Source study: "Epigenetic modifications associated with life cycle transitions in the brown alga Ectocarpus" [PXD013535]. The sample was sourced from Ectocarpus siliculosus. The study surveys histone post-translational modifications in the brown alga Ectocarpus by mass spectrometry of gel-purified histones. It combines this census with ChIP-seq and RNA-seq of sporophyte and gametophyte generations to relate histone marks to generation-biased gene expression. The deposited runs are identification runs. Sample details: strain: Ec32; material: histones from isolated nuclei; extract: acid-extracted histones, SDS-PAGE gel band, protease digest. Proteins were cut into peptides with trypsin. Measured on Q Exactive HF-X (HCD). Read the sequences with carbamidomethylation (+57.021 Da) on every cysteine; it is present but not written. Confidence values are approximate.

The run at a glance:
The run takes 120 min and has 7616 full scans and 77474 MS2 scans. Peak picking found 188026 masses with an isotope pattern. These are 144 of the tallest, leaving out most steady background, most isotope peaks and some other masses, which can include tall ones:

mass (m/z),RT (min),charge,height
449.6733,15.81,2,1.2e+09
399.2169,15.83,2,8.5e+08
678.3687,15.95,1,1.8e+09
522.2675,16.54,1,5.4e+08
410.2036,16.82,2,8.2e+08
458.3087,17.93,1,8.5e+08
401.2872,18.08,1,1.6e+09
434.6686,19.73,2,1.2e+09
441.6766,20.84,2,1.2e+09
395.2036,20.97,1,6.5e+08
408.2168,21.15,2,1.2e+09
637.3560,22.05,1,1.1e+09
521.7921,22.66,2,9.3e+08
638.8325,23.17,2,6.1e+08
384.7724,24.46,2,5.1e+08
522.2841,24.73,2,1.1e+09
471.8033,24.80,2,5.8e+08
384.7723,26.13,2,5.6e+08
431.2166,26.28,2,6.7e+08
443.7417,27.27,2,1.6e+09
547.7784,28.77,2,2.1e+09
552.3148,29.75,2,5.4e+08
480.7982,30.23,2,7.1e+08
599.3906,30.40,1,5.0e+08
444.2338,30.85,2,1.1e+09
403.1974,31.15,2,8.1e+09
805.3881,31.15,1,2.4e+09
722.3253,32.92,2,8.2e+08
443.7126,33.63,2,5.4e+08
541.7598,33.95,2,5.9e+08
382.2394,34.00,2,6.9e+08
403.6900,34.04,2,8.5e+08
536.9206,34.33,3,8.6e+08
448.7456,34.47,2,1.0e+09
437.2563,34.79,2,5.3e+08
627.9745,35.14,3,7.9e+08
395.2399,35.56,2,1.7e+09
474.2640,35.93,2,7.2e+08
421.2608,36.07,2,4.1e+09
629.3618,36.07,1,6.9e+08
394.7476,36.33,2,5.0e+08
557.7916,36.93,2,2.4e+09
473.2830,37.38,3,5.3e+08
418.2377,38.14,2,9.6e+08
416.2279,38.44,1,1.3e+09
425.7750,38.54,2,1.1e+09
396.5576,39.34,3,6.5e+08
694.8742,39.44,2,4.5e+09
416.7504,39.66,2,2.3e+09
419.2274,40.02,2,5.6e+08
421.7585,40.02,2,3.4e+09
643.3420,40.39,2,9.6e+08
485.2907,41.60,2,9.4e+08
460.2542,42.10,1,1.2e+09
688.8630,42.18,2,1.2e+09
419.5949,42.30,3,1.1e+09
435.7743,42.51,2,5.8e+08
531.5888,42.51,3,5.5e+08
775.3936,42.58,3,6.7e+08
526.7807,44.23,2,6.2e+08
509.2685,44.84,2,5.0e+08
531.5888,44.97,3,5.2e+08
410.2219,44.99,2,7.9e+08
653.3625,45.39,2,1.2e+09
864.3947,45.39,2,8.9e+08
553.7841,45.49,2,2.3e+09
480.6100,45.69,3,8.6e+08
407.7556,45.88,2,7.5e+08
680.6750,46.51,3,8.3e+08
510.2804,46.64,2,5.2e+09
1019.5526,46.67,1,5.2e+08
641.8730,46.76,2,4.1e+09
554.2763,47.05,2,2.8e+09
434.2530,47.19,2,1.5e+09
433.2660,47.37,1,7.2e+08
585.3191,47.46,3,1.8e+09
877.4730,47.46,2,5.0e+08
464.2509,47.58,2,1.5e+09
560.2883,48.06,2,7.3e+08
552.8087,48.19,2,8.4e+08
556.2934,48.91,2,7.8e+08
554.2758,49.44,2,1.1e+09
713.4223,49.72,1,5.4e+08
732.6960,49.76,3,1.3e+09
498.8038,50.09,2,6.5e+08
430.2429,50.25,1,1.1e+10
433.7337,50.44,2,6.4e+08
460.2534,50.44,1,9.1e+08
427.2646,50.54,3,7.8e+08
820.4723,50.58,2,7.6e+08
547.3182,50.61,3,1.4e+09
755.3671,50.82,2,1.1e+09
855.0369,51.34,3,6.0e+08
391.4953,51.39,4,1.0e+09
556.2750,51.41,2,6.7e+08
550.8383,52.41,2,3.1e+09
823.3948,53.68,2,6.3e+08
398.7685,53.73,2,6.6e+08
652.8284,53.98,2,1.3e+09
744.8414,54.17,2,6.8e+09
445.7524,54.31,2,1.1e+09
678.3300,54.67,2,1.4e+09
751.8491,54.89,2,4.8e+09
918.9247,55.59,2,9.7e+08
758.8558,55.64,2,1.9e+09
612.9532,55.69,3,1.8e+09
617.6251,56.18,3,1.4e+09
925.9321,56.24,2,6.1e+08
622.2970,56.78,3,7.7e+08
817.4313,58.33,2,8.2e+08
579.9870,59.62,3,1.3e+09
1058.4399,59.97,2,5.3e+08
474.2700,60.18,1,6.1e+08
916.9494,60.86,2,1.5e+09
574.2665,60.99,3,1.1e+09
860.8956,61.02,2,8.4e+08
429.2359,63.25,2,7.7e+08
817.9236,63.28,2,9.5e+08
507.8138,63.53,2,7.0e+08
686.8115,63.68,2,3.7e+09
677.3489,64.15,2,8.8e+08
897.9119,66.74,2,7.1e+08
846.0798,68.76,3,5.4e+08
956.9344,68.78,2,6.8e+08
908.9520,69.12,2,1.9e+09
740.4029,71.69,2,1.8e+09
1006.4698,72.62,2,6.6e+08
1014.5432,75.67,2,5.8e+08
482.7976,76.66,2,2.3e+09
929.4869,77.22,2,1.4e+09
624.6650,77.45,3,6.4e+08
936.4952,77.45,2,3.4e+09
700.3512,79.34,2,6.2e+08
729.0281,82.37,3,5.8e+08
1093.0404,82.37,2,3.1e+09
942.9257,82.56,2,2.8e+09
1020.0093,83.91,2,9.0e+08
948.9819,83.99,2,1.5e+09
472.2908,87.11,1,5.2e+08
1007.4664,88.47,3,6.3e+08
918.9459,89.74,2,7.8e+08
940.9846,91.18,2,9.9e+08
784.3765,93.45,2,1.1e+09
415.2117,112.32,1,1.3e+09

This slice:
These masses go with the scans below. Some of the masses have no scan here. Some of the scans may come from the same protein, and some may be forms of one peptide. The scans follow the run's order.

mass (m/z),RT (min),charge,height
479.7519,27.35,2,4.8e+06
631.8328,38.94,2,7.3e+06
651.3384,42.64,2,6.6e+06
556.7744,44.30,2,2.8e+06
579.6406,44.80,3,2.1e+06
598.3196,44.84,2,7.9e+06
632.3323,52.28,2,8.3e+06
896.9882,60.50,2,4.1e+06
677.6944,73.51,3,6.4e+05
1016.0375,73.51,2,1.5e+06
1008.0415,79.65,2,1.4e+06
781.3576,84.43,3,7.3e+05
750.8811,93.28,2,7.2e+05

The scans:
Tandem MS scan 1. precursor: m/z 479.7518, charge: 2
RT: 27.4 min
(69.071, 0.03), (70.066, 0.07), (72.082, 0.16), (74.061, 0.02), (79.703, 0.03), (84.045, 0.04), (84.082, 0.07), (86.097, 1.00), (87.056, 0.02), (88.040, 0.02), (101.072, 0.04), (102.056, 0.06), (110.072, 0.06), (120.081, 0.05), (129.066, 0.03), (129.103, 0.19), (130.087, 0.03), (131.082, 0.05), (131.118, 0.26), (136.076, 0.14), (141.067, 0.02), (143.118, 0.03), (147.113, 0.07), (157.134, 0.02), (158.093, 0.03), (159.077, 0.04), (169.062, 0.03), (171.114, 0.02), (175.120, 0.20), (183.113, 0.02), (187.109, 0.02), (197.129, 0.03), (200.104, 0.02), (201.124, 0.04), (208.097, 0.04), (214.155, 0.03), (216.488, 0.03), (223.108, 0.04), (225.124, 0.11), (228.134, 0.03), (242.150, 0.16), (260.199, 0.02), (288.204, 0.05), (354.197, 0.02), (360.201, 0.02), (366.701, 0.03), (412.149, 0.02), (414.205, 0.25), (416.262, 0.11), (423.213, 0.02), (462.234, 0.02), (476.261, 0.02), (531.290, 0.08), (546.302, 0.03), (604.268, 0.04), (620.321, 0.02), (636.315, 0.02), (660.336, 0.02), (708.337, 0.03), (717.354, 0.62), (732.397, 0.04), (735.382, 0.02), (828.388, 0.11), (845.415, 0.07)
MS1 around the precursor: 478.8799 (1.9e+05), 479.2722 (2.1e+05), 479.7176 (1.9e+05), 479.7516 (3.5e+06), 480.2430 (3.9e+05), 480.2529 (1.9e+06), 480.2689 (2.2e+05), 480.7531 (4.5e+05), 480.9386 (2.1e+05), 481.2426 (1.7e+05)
Matched peaks:
immonium E-H2O: 84.045
immonium L/I: 86.097
immonium D: 88.040
immonium Q: 101.072
immonium E: 102.056
y1-NH3+: 158.093
y1+: 175.120
a2+: 214.155
b2-NH3+: 225.124
b2+: 242.150
y2+: 288.204
y7-H2O++: 414.205
y3+: 416.262
y7++: 423.213
y4+: 531.290
y5+: 660.336
y6+: 717.354
y7-NH3+: 828.388
y7+: 845.415
Interpretation: IQGEDQLR
Estimated confidence: high

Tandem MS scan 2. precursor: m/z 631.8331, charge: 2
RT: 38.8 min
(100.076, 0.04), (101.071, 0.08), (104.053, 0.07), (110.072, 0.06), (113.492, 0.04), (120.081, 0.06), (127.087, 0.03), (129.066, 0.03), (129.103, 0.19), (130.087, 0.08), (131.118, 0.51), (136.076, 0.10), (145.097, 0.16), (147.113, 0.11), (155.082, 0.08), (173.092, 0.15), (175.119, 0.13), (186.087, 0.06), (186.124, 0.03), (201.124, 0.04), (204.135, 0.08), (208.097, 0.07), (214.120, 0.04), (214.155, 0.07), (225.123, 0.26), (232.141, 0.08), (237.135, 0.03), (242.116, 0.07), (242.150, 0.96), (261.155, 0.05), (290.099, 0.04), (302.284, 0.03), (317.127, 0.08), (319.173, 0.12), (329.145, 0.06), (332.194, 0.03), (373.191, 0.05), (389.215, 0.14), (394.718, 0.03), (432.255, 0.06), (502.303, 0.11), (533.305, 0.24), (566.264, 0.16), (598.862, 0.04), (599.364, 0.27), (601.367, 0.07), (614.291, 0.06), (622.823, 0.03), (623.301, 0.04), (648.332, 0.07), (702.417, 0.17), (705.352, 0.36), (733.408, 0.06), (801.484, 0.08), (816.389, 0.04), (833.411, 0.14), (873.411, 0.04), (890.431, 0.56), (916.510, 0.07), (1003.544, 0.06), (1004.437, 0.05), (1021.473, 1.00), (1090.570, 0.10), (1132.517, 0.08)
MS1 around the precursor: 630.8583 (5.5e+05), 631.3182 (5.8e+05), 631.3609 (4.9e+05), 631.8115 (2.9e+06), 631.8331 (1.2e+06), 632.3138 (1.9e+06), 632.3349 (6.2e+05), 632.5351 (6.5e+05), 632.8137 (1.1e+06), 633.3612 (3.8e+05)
Matched peaks:
y1-H2O+: 129.103
y1-NH3+: 130.087
a2+: 145.097
y1+: 147.113
b2-H2O+: 155.082
b2+: 173.092
internal GAG: 186.087
y2-H2O+: 186.124
y2+: 204.135
b3-H2O+: 242.116
internal LGA: 242.150
y3+: 261.155
internal SSD: 290.099
b4-H2O+: 329.145
y4+: 332.194
y5+: 389.215
y6+: 502.303
y7+: 601.367
precursor-H2O++: 622.823
y8+: 702.417
y9+: 801.484
y10+: 916.510
y11+: 1003.544
y12+: 1090.570
Interpretation: ATSSDVTVLGAGGK
Estimated confidence: high

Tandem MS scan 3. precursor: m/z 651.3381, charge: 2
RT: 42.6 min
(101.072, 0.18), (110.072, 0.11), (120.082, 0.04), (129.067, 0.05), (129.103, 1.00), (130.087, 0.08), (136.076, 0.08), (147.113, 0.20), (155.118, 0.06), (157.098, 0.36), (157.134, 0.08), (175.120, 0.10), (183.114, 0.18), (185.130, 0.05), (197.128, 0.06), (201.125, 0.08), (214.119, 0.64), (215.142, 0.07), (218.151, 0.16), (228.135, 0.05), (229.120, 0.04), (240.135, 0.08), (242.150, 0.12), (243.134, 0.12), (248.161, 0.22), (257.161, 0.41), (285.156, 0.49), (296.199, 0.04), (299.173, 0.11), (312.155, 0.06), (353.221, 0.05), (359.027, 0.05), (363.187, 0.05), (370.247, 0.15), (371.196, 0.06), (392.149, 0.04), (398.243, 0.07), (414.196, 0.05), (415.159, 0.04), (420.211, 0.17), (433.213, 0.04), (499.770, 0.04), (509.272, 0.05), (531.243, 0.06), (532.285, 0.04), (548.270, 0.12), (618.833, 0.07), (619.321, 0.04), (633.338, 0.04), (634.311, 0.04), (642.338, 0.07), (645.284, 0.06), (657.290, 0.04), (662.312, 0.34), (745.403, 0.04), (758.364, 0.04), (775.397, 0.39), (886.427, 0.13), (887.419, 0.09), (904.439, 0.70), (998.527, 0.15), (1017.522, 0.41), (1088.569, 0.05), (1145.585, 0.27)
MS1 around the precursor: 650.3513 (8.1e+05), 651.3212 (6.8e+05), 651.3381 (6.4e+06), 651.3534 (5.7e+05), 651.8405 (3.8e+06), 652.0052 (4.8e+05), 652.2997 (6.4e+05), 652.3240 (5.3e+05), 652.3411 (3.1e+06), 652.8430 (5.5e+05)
Matched peaks:
immonium Q: 101.072
internal GA: 129.067
a2+: 129.103
y1-NH3+: 130.087
y1+: 147.113
b2+: 157.098
internal AI-CO: 157.134
internal AI: 185.130
b3+: 214.119
internal IE-CO: 215.142
internal LN: 228.135
internal GAI: 242.150
internal IE: 243.134
y2+: 248.161
a4+: 257.161
b4+: 285.156
y3+: 363.187
a5+: 370.247
internal GAIE: 371.196
b5+: 398.243
internal NQGD: 415.159
y4+: 420.211
y5-NH3+: 531.243
y5+: 548.270
precursor-H2O++: 642.338
y6-NH3+: 645.284
y6+: 662.312
y7-NH3+: 758.364
y7+: 775.397
y8-H2O+: 886.427
y8-NH3+: 887.419
y8+: 904.439
y9+: 1017.522
y10+: 1088.569
y11+: 1145.585
Interpretation: GVGAIELNQGDTK
Estimated confidence: high

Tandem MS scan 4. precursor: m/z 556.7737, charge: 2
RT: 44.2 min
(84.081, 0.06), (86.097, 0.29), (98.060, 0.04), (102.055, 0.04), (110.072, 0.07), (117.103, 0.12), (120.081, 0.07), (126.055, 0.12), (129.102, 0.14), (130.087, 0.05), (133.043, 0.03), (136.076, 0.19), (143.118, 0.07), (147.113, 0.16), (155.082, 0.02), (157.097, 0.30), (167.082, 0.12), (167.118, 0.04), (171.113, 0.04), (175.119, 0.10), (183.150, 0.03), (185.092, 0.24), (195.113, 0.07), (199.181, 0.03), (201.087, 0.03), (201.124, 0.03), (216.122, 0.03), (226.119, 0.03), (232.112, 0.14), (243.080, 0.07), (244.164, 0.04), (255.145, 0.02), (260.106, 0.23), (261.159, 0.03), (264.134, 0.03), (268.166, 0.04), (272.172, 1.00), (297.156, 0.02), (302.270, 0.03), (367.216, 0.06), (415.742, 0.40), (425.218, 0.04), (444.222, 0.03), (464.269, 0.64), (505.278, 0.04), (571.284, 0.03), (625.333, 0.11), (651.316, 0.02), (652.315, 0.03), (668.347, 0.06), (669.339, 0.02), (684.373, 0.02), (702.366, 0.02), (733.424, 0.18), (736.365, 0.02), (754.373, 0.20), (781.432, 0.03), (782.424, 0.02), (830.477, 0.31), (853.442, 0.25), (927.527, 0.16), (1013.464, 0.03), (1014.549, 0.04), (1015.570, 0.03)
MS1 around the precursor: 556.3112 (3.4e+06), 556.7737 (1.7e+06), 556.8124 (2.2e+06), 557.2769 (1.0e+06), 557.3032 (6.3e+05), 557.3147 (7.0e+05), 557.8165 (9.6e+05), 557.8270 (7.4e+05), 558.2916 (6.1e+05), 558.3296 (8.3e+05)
Matched peaks:
immonium L/I: 86.097
immonium E: 102.055
immonium C(cam): 133.043
immonium Y: 136.076
y1+: 175.119
a2+: 232.112
b2+: 260.106
y3+: 425.218
y5+: 625.333
y6-H2O+: 736.365
y6+: 754.373
y7+: 853.442
y8+: 1013.464
Interpretation: VCVESIYSR
Estimated confidence: high

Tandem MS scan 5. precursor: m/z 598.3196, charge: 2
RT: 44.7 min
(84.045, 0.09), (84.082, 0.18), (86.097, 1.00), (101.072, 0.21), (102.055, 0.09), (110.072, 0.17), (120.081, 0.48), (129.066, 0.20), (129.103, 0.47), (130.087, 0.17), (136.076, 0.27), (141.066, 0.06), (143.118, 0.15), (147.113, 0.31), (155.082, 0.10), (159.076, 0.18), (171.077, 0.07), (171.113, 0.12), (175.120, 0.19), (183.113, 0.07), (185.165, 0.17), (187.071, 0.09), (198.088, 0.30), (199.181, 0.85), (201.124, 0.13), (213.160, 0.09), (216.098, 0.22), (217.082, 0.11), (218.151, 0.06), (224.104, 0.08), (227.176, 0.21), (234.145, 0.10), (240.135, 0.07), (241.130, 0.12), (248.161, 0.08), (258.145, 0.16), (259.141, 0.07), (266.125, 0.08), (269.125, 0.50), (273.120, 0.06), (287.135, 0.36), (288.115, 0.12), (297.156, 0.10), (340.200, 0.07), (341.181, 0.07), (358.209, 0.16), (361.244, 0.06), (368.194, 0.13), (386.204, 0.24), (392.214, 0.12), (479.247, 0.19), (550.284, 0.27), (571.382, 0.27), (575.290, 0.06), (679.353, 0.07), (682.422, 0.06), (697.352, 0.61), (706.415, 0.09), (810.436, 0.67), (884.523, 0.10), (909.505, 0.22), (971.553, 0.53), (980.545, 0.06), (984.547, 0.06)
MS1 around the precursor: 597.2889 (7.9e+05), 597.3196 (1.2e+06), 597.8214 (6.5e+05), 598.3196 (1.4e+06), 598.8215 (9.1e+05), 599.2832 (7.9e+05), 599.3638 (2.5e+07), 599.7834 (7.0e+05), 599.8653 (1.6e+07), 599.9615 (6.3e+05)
Matched peaks:
immonium K-NH3: 84.082
immonium L/I: 86.097
a2+: 101.072
immonium F: 120.081
b2+: 129.066
y1-H2O+: 129.103
y1-NH3+: 130.087
internal AS-H2O: 141.066
internal AV-CO: 143.118
y1+: 147.113
internal AS: 159.076
internal AV: 171.113
internal VI-CO: 185.165
b3-H2O+: 198.088
internal VI: 213.160
b3+: 216.098
y2+: 234.145
internal SAV-H2O: 240.135
internal SAV: 258.145
a4+: 259.141
b4-H2O+: 269.125
b4+: 287.135
a5+: 358.209
b5-H2O+: 368.194
b5+: 386.204
y4+: 392.214
y5+: 479.247
y6+: 550.284
y7+: 697.352
y8+: 810.436
y9+: 909.505
y10+: 980.545
Interpretation: GASAVIFASSASK
Estimated confidence: high

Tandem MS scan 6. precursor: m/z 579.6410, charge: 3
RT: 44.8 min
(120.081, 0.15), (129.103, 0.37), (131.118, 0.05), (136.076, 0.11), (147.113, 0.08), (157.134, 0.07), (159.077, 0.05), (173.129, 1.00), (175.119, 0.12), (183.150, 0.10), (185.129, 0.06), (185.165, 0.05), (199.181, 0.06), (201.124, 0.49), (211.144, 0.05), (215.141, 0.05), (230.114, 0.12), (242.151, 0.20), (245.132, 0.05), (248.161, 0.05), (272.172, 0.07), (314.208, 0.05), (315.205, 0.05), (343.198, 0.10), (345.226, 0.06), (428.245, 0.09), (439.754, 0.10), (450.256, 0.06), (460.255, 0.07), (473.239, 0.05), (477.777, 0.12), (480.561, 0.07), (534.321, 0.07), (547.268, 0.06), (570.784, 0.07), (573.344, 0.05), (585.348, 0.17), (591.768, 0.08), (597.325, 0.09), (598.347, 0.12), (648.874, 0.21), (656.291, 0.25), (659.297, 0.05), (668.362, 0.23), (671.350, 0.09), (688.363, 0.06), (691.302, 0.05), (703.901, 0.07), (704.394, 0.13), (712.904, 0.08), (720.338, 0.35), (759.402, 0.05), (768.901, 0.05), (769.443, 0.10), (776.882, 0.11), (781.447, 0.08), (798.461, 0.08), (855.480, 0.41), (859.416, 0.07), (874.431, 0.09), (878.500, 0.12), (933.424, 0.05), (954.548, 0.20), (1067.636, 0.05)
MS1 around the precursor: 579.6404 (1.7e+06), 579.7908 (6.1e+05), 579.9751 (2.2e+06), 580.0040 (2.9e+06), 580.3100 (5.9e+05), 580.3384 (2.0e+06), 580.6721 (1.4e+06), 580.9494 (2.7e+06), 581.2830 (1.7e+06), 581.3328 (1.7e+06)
Matched peaks:
immonium F: 120.081
y1-H2O+: 129.103
y1+: 147.113
a2+: 173.129
b2+: 201.124
y2+: 248.161
y8++: 439.754
y4+: 450.256
internal TNKE: 473.239
y5+: 597.325
y6+: 668.362
y14++: 768.901
y7+: 781.447
b8+: 859.416
y8+: 878.500
Interpretation: SLTNKEGEPLAFTTTK
Estimated confidence: high
Likely interfering peptide: TVIQTGAIVGGGVGGAKPR (3+, m/z 580.00): y1+ 175.119, y2+ 272.172, b3+ 314.208, y6+ 585.348, y9+ 798.461, y10+ 855.480, y11+ 954.548, y12+ 1067.636

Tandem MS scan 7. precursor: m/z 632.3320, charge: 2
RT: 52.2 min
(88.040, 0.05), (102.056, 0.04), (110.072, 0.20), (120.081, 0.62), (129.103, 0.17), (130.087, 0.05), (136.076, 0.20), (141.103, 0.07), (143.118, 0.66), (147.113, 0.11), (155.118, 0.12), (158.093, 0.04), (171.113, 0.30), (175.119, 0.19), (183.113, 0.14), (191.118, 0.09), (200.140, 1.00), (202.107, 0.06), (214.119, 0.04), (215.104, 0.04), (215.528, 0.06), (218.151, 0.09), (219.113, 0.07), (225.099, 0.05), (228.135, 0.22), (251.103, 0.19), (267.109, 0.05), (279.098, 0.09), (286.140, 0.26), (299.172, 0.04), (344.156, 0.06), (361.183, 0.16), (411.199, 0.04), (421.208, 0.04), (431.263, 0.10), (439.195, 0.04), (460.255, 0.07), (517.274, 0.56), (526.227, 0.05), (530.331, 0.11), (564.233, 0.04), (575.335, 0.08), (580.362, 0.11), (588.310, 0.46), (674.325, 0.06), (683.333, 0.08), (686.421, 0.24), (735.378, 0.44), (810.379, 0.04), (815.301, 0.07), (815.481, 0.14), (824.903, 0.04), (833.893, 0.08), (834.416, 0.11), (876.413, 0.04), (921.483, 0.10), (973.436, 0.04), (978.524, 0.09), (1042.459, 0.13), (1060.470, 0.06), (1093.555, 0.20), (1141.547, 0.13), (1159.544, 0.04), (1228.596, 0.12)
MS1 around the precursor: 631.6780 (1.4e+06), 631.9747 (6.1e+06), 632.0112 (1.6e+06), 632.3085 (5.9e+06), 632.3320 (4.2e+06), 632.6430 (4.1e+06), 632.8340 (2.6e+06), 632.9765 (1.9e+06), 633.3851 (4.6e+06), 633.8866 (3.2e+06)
Matched peaks:
immonium D: 88.040
immonium E: 102.056
y1-H2O+: 129.103
y1-NH3+: 130.087
immonium Y: 136.076
a2+: 143.118
y1+: 147.113
b2+: 171.113
y2-H2O+: 200.140
y2+: 218.151
b3+: 286.140
y4+: 431.263
y5+: 530.331
y7+: 686.421
y9+: 978.524
y10+: 1093.555
Interpretation: AVDYEGVVNVAK
Estimated confidence: high

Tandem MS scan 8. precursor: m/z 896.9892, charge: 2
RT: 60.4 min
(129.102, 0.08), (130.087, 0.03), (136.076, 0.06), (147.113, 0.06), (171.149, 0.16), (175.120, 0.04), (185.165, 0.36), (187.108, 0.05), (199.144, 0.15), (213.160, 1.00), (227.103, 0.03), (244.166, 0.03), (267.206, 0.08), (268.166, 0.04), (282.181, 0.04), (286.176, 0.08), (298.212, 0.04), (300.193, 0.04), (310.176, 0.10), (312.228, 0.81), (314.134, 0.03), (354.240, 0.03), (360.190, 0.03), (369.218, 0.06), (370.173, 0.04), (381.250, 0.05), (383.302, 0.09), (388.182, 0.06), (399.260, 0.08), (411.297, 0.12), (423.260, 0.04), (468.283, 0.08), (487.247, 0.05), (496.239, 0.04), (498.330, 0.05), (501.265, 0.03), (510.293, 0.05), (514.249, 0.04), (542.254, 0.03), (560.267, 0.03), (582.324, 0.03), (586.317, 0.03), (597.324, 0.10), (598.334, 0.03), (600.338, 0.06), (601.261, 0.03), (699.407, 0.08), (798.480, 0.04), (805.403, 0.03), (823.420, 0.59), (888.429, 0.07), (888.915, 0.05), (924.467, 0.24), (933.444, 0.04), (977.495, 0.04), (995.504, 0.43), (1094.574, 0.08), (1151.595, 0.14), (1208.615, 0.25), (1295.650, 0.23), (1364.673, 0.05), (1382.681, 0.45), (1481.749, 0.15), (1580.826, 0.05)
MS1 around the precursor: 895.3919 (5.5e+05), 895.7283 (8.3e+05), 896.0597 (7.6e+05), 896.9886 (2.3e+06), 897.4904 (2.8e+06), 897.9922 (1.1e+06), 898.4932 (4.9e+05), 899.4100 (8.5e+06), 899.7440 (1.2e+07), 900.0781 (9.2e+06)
Matched peaks:
y1-H2O+: 129.102
y1-NH3+: 130.087
immonium Y: 136.076
y1+: 147.113
internal VV-CO: 171.149
a2+: 185.165
internal VS: 187.108
internal VV: 199.144
b2+: 213.160
internal PE: 227.103
internal VVS-H2O: 268.166
internal VVS: 286.176
internal VVV: 298.212
y2+: 310.176
b3+: 312.228
internal PES: 314.134
a4+: 383.302
b4+: 411.297
y3+: 423.260
b5+: 498.330
y4+: 510.293
internal PESSI: 514.249
y5+: 597.324
b8+: 699.407
b9+: 798.480
y7-H2O+: 805.403
y7+: 823.420
y8+: 924.467
y9-H2O+: 977.495
y9+: 995.504
y10+: 1094.574
y11+: 1151.595
y12+: 1208.615
y13+: 1295.650
y14-H2O+: 1364.673
y14+: 1382.681
y15+: 1481.749
y16+: 1580.826
Interpretation: LVVVSSGGVATPESSIYK
Estimated confidence: high

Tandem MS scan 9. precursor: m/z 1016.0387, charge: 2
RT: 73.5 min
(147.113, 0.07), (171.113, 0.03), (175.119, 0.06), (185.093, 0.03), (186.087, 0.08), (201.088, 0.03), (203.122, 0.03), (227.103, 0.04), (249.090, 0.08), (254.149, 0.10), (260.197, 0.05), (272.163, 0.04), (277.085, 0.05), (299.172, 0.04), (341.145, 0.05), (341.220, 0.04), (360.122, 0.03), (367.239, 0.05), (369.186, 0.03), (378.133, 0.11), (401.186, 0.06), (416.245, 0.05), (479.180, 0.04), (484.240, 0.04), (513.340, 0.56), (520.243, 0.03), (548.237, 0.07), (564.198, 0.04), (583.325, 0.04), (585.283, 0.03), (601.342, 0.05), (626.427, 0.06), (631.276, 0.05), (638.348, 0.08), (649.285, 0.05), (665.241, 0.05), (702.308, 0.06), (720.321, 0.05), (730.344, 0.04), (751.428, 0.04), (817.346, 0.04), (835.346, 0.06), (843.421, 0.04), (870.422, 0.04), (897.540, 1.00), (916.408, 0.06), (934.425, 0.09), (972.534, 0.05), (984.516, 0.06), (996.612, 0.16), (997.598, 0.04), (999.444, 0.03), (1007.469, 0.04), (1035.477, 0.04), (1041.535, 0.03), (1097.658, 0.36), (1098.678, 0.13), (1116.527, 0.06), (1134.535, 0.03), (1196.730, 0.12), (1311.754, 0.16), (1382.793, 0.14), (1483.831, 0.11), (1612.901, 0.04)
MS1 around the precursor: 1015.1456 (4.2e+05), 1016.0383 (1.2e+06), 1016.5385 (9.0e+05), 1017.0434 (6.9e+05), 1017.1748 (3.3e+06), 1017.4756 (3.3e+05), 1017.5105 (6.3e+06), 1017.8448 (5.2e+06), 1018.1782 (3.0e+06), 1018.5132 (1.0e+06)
Matched peaks:
y1+: 147.113
b2+: 171.113
internal PS: 185.093
internal TM[Oxidation]: 249.090
b3-H2O+: 254.149
y2+: 260.197
b3+: 272.163
internal M[Oxidation]E: 277.085
internal TM[Oxidation]E-H2O: 360.122
internal TM[Oxidation]E: 378.133
b4-H2O+: 401.186
internal TM[Oxidation]ET: 479.180
b5-CH4SO+: 484.240
y5+: 513.340
a5+: 520.243
b5+: 548.237
y6+: 626.427
b6-H2O+: 631.276
b6+: 649.285
b7-H2O+: 702.308
b7+: 720.321
b8-H2O+: 817.346
b8+: 835.346
b9-CH4SO+: 870.422
y9+: 897.540
b9-H2O+: 916.408
b9+: 934.425
y10+: 996.612
a10+: 1007.469
b10+: 1035.477
y11+: 1097.658
b11-H2O+: 1116.527
b11+: 1134.535
y12+: 1196.730
y13+: 1311.754
y14+: 1382.793
y15+: 1483.831
y16+: 1612.901
Interpretation: GITM[Oxidation]ETADVTVPSSLPGVIK
Estimated confidence: high

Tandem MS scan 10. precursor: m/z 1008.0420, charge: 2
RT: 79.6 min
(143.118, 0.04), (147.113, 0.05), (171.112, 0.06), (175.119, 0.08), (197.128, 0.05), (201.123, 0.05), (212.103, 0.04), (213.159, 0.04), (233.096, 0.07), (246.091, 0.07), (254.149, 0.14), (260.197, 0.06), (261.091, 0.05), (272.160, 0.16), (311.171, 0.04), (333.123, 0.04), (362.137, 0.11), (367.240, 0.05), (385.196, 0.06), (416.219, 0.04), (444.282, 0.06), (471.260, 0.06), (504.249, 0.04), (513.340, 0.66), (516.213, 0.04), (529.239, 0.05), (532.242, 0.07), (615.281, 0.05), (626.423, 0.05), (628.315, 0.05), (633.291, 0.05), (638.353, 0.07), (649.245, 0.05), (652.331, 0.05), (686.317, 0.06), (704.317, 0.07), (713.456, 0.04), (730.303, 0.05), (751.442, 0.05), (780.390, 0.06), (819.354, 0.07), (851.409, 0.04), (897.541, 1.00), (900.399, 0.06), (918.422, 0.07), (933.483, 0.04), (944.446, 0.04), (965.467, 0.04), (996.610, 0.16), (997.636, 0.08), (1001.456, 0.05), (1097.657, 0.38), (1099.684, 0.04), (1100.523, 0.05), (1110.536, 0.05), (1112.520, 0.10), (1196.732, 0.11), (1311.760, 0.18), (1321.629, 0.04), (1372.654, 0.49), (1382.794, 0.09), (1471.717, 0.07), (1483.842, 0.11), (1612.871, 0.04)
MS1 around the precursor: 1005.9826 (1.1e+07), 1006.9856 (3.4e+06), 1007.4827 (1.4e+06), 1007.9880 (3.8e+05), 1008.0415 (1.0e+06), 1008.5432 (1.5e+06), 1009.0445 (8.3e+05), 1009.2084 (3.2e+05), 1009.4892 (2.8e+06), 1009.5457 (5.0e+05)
Against scan 9, this peptide measures about 15.99 Da lighter. Recurring here: that scan's y9+, y10+, y11+, y12+, y13+, y14+, y15+ and y16+. Moved by the same mass: that scan's b5+ to 532.242, b6+ to 633.291, b8+ to 819.354, b9+ to 918.422.
Matched peaks:
a2+: 143.118
y1+: 147.113
b2+: 171.112
internal VP: 197.128
internal VT: 201.123
internal VI: 213.159
internal TM: 233.096
b3-H2O+: 254.149
y2+: 260.197
internal ME: 261.091
b3+: 272.160
internal TME: 362.137
b4-H2O+: 385.196
a5+: 504.249
y5+: 513.340
b5+: 532.242
b6-H2O+: 615.281
y6+: 626.423
b6+: 633.291
b7-H2O+: 686.317
y7+: 713.456
b8+: 819.354
y9+: 897.541
b9+: 918.422
y10+: 996.610
b10-H2O+: 1001.456
y11+: 1097.657
b11-H2O+: 1100.523
y12+: 1196.732
y13+: 1311.760
y14+: 1382.794
y15+: 1483.842
y16+: 1612.871
Interpretation: GITMETADVTVPSSLPGVIK
Estimated confidence: high

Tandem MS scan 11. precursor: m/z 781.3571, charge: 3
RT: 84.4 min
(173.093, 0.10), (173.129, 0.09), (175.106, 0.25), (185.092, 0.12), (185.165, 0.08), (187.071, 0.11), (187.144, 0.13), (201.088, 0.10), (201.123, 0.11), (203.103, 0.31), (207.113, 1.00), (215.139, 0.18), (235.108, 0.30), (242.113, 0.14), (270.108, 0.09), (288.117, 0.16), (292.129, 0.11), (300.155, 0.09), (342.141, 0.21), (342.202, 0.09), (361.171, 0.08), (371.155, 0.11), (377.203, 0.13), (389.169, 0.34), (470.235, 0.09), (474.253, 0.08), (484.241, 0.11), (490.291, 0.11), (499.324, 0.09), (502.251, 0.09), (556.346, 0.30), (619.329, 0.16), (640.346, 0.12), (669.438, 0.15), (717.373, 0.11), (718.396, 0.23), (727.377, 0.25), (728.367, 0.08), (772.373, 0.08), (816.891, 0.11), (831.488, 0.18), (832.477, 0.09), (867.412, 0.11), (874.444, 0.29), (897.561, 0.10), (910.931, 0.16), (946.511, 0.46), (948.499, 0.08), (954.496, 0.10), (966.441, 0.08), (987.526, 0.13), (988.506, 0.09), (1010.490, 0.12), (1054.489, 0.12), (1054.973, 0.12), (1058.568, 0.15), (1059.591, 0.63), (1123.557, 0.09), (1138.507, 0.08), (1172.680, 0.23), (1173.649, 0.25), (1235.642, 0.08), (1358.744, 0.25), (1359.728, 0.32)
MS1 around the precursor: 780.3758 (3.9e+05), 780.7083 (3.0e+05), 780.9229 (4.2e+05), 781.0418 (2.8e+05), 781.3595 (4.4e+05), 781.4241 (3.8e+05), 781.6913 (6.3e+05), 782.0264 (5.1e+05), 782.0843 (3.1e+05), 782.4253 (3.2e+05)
Matched peaks:
y2-H2O+: 187.071
a2+: 207.113
b2+: 235.108
b3+: 292.129
internal DAL: 300.155
y3+: 342.141
y4+: 470.235
y6+: 640.346
y7+: 727.377
y15++: 816.891
y16++: 867.412
y8+: 874.444
y17++: 910.931
y18-H2O++: 966.441
y9+: 987.526
y20++: 1054.489
y10+: 1058.568
Interpretation: SFGTESTGDTWDALFSGLKHDA
Estimated confidence: high

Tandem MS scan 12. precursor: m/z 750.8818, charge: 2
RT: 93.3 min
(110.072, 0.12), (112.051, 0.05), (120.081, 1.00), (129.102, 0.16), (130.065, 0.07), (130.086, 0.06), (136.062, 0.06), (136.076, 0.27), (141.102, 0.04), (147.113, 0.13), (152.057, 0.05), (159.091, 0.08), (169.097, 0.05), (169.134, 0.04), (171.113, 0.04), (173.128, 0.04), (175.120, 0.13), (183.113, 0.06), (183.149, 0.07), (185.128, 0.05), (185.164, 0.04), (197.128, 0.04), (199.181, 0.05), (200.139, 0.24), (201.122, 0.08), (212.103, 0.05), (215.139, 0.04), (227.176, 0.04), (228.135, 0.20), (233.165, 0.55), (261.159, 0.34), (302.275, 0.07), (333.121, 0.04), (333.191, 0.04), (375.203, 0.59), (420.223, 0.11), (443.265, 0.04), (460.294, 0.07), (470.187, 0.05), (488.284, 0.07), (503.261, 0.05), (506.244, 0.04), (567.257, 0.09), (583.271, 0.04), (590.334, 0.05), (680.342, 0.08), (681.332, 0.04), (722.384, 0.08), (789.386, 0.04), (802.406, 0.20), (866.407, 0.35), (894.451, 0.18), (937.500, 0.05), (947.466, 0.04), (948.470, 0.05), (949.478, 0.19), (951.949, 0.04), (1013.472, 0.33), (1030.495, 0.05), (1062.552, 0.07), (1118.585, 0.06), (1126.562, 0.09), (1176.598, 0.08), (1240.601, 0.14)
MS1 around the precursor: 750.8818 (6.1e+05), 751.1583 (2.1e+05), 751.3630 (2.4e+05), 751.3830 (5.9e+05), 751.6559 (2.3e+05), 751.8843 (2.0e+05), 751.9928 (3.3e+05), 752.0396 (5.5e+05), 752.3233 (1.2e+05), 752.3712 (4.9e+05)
Matched peaks:
immonium F: 120.081
y1-H2O+: 129.102
y1-NH3+: 130.086
y1+: 147.113
immonium W: 159.091
internal LN-CO: 200.139
internal LN: 228.135
a2+: 233.165
b2+: 261.159
y2+: 333.191
b3+: 375.203
y3+: 420.223
a4+: 460.294
b4+: 488.284
y4-CH4SO+: 503.261
y4+: 567.257
y5+: 680.342
y7-CH4SO+: 802.406
y7+: 866.407
y8-CH4SO+: 949.478
y8+: 1013.472
y9+: 1126.562
y10-CH4SO+: 1176.598
y10+: 1240.601
Interpretation: FLNLFGEIM[Oxidation]SWK
Estimated confidence: high

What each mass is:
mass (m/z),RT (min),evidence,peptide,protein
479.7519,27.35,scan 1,IQGEDQLR,NAD(P)-binding domain-containing protein (D8LDG8)
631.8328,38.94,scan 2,ATSSDVTVLGAGGK,NAD(P)-binding domain-containing protein (D8LDG8)
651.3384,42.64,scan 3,GVGAIELNQGDTK,NAD(P)-binding domain-containing protein (D8LDG8)
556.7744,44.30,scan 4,VCVESIYSR,NAD(P)-binding domain-containing protein (D8LDG8)
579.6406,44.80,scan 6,SLTNKEGEPLAFTTTK,NAD(P)-binding domain-containing protein (D8LDG8)
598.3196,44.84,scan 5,GASAVIFASSASK,NAD(P)-binding domain-containing protein (D8LDG8)
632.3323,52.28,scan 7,AVDYEGVVNVAK,NAD(P)-binding domain-containing protein (D8LDG8)
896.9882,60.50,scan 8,LVVVSSGGVATPESSIYK,NAD(P)-binding domain-containing protein (D8LDG8)
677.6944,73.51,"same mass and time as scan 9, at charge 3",GITM[Oxidation]ETADVTVPSSLPGVIK,NAD(P)-binding domain-containing protein (D8LDG8)
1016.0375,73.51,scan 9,GITM[Oxidation]ETADVTVPSSLPGVIK,NAD(P)-binding domain-containing protein (D8LDG8)
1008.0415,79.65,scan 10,GITMETADVTVPSSLPGVIK,NAD(P)-binding domain-containing protein (D8LDG8)
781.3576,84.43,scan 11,SFGTESTGDTWDALFSGLKHDA,NAD(P)-binding domain-containing protein (D8LDG8)
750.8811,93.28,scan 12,FLNLFGEIM[Oxidation]SWK,NAD(P)-binding domain-containing protein (D8LDG8)

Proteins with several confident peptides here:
- Scans 1, 2, 3, 4, 5, 6, 7, 8, 9, 10, 11 and 12: 11 peptides of NAD(P)-binding domain-containing protein (Esi_0012_0056, D8LDG8). These scans cover residues 107-120, 142-190, 197-208, 218-255, 281-293, 305-313 and 350-371 of its 371 residues.